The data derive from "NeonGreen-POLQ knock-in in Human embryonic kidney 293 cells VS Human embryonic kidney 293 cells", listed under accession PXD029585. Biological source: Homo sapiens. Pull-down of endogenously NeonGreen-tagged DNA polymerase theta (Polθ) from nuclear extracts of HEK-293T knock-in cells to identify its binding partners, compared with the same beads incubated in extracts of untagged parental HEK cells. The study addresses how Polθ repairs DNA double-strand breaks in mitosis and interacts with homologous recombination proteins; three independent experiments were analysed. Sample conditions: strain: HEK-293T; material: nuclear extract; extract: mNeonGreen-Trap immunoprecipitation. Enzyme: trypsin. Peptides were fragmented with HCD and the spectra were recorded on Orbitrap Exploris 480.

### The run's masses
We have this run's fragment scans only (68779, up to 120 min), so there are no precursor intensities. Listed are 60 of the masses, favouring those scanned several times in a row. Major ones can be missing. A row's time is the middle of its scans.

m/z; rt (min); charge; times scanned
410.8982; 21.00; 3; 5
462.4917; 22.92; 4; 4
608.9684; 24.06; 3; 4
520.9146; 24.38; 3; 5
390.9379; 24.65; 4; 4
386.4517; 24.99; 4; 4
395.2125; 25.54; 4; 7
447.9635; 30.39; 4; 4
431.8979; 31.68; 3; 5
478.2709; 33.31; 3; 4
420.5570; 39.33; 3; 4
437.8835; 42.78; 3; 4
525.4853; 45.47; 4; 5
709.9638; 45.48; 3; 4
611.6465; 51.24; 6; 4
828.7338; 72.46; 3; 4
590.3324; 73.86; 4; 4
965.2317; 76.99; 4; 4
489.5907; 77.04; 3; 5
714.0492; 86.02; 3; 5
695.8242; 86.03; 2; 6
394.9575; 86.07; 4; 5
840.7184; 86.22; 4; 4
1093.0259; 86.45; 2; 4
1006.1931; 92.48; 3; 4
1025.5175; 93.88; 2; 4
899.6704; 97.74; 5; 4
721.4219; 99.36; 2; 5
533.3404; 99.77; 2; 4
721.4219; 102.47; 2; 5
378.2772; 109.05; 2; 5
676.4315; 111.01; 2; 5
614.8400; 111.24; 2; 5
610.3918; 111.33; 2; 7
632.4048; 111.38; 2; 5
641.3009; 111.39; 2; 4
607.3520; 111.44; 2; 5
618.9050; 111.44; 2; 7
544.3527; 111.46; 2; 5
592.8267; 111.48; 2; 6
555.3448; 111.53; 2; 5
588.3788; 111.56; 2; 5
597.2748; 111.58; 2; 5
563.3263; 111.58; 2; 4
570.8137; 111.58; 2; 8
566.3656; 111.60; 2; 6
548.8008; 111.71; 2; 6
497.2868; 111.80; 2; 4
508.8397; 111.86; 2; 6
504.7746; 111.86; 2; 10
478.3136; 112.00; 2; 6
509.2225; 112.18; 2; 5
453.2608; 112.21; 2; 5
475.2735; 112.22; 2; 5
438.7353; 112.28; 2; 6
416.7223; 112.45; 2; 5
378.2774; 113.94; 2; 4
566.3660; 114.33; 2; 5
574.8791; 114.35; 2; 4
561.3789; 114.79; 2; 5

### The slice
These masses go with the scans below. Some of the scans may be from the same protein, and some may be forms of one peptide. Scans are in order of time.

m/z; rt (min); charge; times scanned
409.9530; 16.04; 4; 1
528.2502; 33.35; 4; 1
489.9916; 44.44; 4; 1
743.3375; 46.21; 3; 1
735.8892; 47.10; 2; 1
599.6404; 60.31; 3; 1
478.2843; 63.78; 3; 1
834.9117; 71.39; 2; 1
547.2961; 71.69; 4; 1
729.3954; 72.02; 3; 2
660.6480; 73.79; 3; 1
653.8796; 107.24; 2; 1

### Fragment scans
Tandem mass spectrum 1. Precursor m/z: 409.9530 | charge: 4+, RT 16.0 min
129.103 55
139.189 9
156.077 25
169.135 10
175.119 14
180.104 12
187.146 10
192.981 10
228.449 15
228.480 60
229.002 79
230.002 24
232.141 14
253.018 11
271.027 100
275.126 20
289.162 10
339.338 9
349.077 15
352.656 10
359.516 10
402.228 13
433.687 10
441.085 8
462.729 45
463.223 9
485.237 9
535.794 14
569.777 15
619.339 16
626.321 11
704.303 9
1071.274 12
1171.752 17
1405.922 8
Ranked matches: unknown

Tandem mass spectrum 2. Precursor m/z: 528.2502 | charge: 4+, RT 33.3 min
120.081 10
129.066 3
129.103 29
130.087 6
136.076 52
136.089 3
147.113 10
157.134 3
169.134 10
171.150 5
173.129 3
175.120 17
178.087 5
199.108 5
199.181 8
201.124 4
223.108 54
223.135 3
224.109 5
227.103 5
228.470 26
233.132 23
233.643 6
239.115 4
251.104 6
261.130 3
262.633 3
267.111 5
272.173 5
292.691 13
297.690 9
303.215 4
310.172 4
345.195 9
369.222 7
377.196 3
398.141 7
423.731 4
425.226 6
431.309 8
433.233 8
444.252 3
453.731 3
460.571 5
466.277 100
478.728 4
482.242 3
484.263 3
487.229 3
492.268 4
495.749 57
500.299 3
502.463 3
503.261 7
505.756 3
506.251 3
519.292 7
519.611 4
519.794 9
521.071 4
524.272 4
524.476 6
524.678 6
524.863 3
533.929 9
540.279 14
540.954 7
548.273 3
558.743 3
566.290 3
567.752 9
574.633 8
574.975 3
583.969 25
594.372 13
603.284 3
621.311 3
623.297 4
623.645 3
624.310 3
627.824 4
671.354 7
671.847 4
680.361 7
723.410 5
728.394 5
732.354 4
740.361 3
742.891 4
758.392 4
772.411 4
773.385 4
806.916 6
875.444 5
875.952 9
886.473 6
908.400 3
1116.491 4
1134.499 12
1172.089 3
Ranked matches:
- SYM[Oxidation]IPENEFHHKDPPPR | 0.95
Source protein: THO complex subunit 2 (THOC2, Q8NI27)
Fragment annotation:
120.081	immonium F
136.076	immonium Y
175.120	y1
223.108	a2
233.643	y4²⁺
251.104	b2
272.173	y2
369.222	y3
398.141	b3
423.731	y7²⁺
466.277	y4
492.268	y8²⁺
533.929	y13³⁺
621.311	y10-H2O²⁺

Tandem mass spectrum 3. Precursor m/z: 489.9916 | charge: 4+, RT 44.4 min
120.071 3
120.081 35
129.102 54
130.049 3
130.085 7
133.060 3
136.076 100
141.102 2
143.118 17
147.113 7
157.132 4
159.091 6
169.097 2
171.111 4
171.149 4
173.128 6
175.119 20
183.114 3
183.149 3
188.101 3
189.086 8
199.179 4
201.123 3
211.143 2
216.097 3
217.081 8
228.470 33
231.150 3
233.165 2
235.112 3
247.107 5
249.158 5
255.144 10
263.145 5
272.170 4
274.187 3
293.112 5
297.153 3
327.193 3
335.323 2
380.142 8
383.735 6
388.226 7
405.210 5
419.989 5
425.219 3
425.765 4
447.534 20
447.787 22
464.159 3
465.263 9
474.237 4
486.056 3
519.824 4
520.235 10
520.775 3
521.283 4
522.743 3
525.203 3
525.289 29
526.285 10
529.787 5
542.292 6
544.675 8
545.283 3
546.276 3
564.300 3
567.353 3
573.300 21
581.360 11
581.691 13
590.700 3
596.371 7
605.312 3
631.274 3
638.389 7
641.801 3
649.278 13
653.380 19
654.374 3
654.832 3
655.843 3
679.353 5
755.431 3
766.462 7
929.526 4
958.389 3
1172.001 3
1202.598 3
Ranked matches:
- KFEDEYSEYLKHNVR | 0.99
Source protein: Peptidyl-prolyl cis-trans isomerase-like 3 (PPIL3, Q9H2H8)
Fragment annotation:
120.081	immonium F
136.076	immonium Y
175.119	y1
189.086	int(SE-CO)
217.081	int(SE)
263.145	y4²⁺
274.187	y2
293.112	int(EY)
327.193	y5²⁺
380.142	int(EYS)
383.735	y6²⁺
388.226	y3
405.210	b3
465.263	y7²⁺
520.235	b4
520.775	y8-H2O²⁺
525.289	y4
529.787	y8²⁺
564.300	y9-H2O²⁺
573.300	y9²⁺
631.274	b5-H2O
649.278	b5
653.380	y5
654.832	y10²⁺
766.462	y6
929.526	y7

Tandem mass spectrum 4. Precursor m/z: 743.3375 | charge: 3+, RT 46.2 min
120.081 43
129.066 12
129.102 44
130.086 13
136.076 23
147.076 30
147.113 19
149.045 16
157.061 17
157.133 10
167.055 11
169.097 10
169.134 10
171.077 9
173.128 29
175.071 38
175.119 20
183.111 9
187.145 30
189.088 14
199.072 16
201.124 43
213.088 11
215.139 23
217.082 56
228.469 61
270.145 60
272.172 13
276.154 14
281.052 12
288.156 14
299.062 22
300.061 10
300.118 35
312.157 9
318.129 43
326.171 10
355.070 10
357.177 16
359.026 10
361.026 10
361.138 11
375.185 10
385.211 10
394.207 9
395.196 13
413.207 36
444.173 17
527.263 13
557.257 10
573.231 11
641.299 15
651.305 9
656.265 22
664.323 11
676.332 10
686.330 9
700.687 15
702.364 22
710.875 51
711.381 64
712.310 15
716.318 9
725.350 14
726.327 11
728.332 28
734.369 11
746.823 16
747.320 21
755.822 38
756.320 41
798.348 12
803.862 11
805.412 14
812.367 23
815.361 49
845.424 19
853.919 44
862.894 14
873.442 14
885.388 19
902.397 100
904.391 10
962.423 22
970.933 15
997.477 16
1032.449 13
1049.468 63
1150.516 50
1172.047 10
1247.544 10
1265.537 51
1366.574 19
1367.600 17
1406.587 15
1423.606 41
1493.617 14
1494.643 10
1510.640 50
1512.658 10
Ranked matches:
- SSISETLSGTDTFSSSNNHEK | 0.99
Source protein: Cell division cycle-associated protein 2 (CDCA2, Q69YH5)
Fragment annotation:
120.081	immonium F
129.102	y1-H2O
130.086	y1-NH3
147.076	a2
147.113	y1
157.061	b2-H2O
173.128	int(SI-CO)
175.071	b2
183.111	int(SI-H2O)
187.145	int(TL-CO)
189.088	int(SE-CO)
199.072	int(SE-H2O)
201.124	int(SI)
215.139	int(TL)
217.082	int(SE)
270.145	b3-H2O
276.154	y2
288.156	b3
300.118	int(SET-H2O)
318.129	int(SET)
357.177	b4-H2O
361.138	int(SGTD)
375.185	b4
413.207	y3
527.263	y4
641.299	y5
712.310	y13²⁺
728.332	y6
746.823	y14-H2O²⁺
747.320	y14-NH3²⁺
755.822	y14²⁺
756.320	y14²⁺ M+1
798.348	y7-NH3
803.862	y15-NH3²⁺
812.367	y15²⁺
815.361	y7
862.894	y16²⁺
902.397	y8
962.423	y18-NH3²⁺
970.933	y18²⁺
1032.449	y9-NH3
1049.468	y9
1150.516	y10
1247.544	y11-H2O
1265.537	y11
1366.574	y12
1406.587	y13-NH3
1423.606	y13
1493.617	y14-NH3
1510.640	y14

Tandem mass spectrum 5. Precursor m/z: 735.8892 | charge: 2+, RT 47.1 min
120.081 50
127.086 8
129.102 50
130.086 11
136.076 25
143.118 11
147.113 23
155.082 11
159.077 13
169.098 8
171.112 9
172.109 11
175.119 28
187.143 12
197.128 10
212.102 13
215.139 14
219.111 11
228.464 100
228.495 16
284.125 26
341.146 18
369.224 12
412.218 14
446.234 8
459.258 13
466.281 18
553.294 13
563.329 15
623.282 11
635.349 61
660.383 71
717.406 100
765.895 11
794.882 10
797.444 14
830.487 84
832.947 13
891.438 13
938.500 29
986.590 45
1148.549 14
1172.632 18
Ranked matches:
- GGSPGEGVLGPPPPPR | 0.99
Source protein: Integrator complex subunit 5 (INTS5, Q6P9B9)
Fragment annotation:
127.086	int(PG-CO)
143.118	int(LG-CO)
155.082	int(PG)
171.112	int(LG)
175.119	y1
284.125	int(PGE)
341.146	int(PGEG)
369.224	y3
466.281	y4
553.294	int(PGEGVL)
563.329	y5
623.282	b8-H2O
635.349	y13²⁺
660.383	y6
717.406	y7
830.487	y8
1172.632	y12

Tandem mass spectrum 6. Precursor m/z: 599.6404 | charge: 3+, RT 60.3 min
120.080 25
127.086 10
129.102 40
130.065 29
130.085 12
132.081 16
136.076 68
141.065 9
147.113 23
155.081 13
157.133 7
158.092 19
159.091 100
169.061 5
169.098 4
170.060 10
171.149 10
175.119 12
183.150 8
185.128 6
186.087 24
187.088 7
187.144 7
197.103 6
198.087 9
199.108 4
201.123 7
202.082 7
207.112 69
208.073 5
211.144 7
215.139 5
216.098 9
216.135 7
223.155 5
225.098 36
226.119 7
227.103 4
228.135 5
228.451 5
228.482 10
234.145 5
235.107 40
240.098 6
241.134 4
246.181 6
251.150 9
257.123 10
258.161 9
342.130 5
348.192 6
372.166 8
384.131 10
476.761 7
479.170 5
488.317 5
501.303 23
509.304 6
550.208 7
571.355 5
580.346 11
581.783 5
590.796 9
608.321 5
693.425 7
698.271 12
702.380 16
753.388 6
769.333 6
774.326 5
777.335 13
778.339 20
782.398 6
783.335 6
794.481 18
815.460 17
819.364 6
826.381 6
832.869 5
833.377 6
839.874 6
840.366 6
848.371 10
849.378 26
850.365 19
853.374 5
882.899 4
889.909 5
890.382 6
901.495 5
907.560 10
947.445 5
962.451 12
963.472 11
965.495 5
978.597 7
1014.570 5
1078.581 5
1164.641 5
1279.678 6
Ranked matches:
- YAGPEDDAAITLAFSKK | 0.99
Source protein: DNA topoisomerase 2-beta (TOP2B, Q02880)
Fragment annotation:
120.080	immonium F
129.102	y1-H2O
130.085	y1-NH3
136.076	immonium Y
147.113	y1
207.112	a2
226.119	int(AGP)
235.107	b2
342.130	int(PED)
509.304	y4
580.346	y5
693.425	y6
753.388	y14²⁺
794.481	y7
907.560	y8
978.597	y9
1164.641	y11
1279.678	y12

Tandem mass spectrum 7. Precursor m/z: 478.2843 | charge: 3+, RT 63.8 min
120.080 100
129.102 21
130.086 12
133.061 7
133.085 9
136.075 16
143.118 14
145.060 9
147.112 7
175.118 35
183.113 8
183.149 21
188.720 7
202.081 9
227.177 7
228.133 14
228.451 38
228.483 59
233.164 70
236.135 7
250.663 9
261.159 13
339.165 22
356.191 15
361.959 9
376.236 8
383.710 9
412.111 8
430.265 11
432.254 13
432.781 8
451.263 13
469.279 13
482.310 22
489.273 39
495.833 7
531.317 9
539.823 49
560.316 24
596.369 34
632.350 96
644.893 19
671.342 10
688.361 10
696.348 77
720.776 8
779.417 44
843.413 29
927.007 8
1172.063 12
Ranked matches:
- GSPIDVLHGLIRR | 0.99
Source protein: a variant or close relative of Protein Wiz (WIZ, O95785)
Fragment annotation:
145.060	b2
175.118	y1
376.236	y6²⁺
430.265	y11³⁺
432.781	y7²⁺
482.310	y8²⁺
531.317	y9-NH3²⁺
539.823	y9²⁺
596.369	y10²⁺
644.893	y11²⁺

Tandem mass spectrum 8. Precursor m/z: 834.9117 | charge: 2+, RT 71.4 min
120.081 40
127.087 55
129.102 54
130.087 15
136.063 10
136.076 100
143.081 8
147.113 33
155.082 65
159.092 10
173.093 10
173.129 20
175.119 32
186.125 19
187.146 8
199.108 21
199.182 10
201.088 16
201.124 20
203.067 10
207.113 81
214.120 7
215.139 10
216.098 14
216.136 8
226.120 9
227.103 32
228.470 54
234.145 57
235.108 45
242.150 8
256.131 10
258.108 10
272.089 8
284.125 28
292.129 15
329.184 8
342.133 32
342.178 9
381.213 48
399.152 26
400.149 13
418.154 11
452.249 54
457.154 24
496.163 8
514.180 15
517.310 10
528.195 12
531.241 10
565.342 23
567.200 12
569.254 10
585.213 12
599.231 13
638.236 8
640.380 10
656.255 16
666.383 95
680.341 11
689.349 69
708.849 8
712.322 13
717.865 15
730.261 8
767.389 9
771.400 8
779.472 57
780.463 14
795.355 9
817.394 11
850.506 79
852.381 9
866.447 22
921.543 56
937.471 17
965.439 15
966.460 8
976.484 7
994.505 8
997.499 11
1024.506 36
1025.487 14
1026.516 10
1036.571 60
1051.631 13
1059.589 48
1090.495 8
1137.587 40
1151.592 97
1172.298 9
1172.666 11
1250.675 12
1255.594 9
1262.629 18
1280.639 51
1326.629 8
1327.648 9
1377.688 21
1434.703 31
Against scan 6, this peptide measures about 128.09 Da lighter. Shared peaks include scan 6's b2 and y1. Shifted by that mass: that scan's y4 to 381.213 (y3 here), y5 to 452.249 (y4 here), y6 to 565.342 (y5 here), y7 to 666.383 (y6 here), y8 to 779.472 (y7 here).
Ranked matches:
- YAGPEDDAAITLAFSK | 0.99
Source protein: DNA topoisomerase 2-beta (TOP2B, Q02880)
Fragment annotation:
120.081	immonium F
127.087	int(GP-CO)
129.102	y1-H2O
130.087	y1-NH3
136.076	immonium Y
143.081	int(AA)
147.113	y1
155.082	int(GP)
187.146	int(IT-CO)
199.108	int(PE-CO)
207.113	a2
215.139	int(IT)
216.136	y2-H2O
226.120	int(AGP)
227.103	int(PE)
234.145	y2
235.108	b2
258.108	int(DAA)
284.125	int(GPE)
292.129	b3
342.133	int(PED)
381.213	y3
399.152	int(GPED)
452.249	y4
528.195	int(PEDDA)
565.342	y5
599.231	int(PEDDAA)
666.383	y6
680.341	y13-H2O²⁺
689.349	y13²⁺
708.849	y14-H2O²⁺
717.865	y14²⁺
730.261	b7-H2O
779.472	y7
850.506	y8
921.543	y9
1036.571	y10
1151.592	y11
1262.629	y12-H2O
1280.639	y12
1377.688	y13
1434.703	y14

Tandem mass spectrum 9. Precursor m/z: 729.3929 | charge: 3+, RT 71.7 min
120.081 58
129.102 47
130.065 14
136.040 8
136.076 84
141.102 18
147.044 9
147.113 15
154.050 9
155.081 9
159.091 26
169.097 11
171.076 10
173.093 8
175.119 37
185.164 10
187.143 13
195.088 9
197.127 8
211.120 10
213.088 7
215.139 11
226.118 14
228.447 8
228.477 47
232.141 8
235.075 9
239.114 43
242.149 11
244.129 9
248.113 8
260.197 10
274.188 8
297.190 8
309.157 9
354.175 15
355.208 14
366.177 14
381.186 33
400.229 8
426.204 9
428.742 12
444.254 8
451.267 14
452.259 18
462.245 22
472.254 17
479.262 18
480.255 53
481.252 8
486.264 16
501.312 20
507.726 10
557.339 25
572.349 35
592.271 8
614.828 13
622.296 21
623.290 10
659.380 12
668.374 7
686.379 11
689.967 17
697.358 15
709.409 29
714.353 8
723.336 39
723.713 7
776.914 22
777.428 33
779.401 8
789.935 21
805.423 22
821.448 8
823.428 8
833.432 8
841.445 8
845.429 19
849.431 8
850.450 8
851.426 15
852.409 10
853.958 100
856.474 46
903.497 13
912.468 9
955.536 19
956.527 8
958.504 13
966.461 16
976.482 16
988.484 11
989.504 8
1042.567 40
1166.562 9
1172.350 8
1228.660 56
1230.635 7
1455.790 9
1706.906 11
Ranked matches:
- HTAAVPGPGGIWSVFHAGVIGR | 0.99
Source protein: Integrator complex subunit 5 (INTS5, Q6P9B9)
Fragment annotation:
120.081	immonium F
155.081	int(PG)
159.091	immonium W
173.093	int(TA)
175.119	y1
197.127	int(VP)
211.120	a2
226.118	int(TAA-H2O)
232.141	y2
239.114	b2
242.149	int(AAV)
244.129	int(TAA)
309.157	int(PGPG)
355.208	y7²⁺
366.177	int(PGPGG)
381.186	b4
428.742	y8²⁺
452.259	a5
462.245	b5-H2O
479.262	int(PGPGGI)
480.255	b5
501.312	y5
572.349	y6
614.828	y11²⁺
709.409	y7
723.713	precursor-NH3³⁺
776.914	y15²⁺
805.423	y16²⁺
845.429	b10
853.958	y17²⁺
856.474	y8
903.497	y18²⁺
912.468	b19-H2O²⁺
955.536	y9
958.504	b11
1042.567	y10
1228.660	y11
1455.790	y14
1706.906	y17

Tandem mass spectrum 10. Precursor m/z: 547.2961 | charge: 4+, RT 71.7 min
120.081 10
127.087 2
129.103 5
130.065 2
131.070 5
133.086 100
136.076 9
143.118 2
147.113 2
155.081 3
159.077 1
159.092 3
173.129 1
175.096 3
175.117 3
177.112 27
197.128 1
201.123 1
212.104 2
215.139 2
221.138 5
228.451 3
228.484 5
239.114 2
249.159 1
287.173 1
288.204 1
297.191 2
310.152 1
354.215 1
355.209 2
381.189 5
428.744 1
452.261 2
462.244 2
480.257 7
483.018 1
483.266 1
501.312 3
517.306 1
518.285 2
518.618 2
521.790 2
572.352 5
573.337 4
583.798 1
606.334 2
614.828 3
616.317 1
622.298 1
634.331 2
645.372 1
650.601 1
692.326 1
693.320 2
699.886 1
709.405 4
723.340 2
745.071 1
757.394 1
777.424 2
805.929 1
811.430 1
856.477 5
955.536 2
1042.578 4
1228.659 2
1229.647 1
Same neutral mass as scan 9, at another charge and at about the same time. Shared peaks include scan 9's y7, y7²⁺, y8, y8²⁺, y9, y10, y11 and y11²⁺.
Ranked matches:
- HTAAVPGPGGIWSVFHAGVIGR | 0.99
Source protein: Integrator complex subunit 5 (INTS5, Q6P9B9)
Fragment annotation:
120.081	immonium F
159.092	immonium W
175.117	y1
212.104	int(GPG)
239.114	b2
310.152	b3
355.209	y7²⁺
381.189	b4
428.744	y8²⁺
452.261	a5
462.244	b5-H2O
480.257	b5
501.312	y5
518.285	y15³⁺
518.618	y15³⁺ M+1
521.790	y10²⁺
572.352	y6
606.334	a7
614.828	y11²⁺
616.317	b13²⁺
634.331	b7
699.886	y13²⁺
709.405	y7
856.477	y8
955.536	y9
1042.578	y10
1228.659	y11

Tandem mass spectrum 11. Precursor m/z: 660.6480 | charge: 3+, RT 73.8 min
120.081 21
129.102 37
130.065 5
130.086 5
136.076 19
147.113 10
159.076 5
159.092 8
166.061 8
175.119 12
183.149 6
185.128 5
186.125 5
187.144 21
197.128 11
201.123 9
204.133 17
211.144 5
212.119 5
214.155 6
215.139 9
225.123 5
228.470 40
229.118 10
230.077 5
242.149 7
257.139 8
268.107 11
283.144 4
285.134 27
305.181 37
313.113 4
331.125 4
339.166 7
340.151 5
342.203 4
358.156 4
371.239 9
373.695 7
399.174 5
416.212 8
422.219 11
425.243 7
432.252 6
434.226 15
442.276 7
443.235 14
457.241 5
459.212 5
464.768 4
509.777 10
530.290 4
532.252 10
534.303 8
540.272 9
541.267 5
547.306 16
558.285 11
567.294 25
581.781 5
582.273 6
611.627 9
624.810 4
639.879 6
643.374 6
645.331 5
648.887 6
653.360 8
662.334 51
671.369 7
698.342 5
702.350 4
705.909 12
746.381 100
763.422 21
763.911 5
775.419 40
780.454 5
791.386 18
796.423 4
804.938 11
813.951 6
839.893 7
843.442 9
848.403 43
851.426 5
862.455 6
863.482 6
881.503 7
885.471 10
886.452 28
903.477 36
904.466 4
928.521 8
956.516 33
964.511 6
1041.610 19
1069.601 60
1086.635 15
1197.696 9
Ranked matches:
- FHNWFDDRAWYPLGR | 0.99
Source protein: Dolichyl-diphosphooligosaccharide--protein glycosyltransferase subunit STT3A (STT3A, P46977)
Fragment annotation:
120.081	immonium F
136.076	immonium Y
159.092	immonium W
175.119	y1
257.139	a2
285.134	b2
358.156	b5-NH3²⁺
399.174	b3
442.276	y4
509.777	y8²⁺
558.285	y9-H2O²⁺
567.294	y9²⁺
611.627	y14³⁺
624.810	y10²⁺
698.342	y11²⁺
791.386	y12²⁺
839.893	y13-NH3²⁺
848.403	y13²⁺
862.455	y7
Looks chimeric with: TIRYPDPLIKVNDTIQIDLETGK, charge 4, m/z 661.37; its peaks: y1 147.113, y2 204.133, b2 215.139, y3 305.181, b3 371.239, y4 434.226, b4 534.303, y5 547.306, y6 662.334, b6 746.381, y7 775.419, y8 903.477, b8 956.516, b9 1069.601, b10 1197.696

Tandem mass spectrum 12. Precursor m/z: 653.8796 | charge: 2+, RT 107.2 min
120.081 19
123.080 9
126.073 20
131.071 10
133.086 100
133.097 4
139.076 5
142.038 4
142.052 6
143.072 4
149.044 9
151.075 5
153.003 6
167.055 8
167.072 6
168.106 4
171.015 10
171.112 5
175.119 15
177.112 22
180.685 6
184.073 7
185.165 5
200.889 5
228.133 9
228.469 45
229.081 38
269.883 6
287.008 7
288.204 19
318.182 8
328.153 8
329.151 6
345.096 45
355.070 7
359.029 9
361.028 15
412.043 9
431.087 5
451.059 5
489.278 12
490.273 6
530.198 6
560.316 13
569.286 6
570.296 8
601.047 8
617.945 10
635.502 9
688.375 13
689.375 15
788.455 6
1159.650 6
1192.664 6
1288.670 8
Ranked matches: no peptide assigned

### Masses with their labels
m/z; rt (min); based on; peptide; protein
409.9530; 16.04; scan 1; no label; -
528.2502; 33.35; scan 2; SYM[Oxidation]IPENEFHHKDPPPR; THOC2
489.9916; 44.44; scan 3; KFEDEYSEYLKHNVR; PPIL3
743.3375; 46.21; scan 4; SSISETLSGTDTFSSSNNHEK; CDCA2
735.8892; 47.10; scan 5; GGSPGEGVLGPPPPPR; INTS5
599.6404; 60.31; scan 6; YAGPEDDAAITLAFSKK; TOP2B
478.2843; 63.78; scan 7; GSPIDVLHGLIRR; a variant or close relative of WIZ
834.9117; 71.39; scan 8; YAGPEDDAAITLAFSK; TOP2B
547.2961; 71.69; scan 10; HTAAVPGPGGIWSVFHAGVIGR; INTS5
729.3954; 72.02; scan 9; HTAAVPGPGGIWSVFHAGVIGR; INTS5
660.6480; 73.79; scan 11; FHNWFDDRAWYPLGR; STT3A
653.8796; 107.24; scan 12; no label; -

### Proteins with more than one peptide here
- Scans 5, 9 and 10: 2 peptides of Integrator complex subunit 5 (INTS5, Q6P9B9). These scans cover residues 454-469 and 735-756 of its 1019 residues.
- Scans 6 and 8: 2 peptides of DNA topoisomerase 2-beta (TOP2B, Q02880). These scans cover residues 661-677 of its 1626 residues.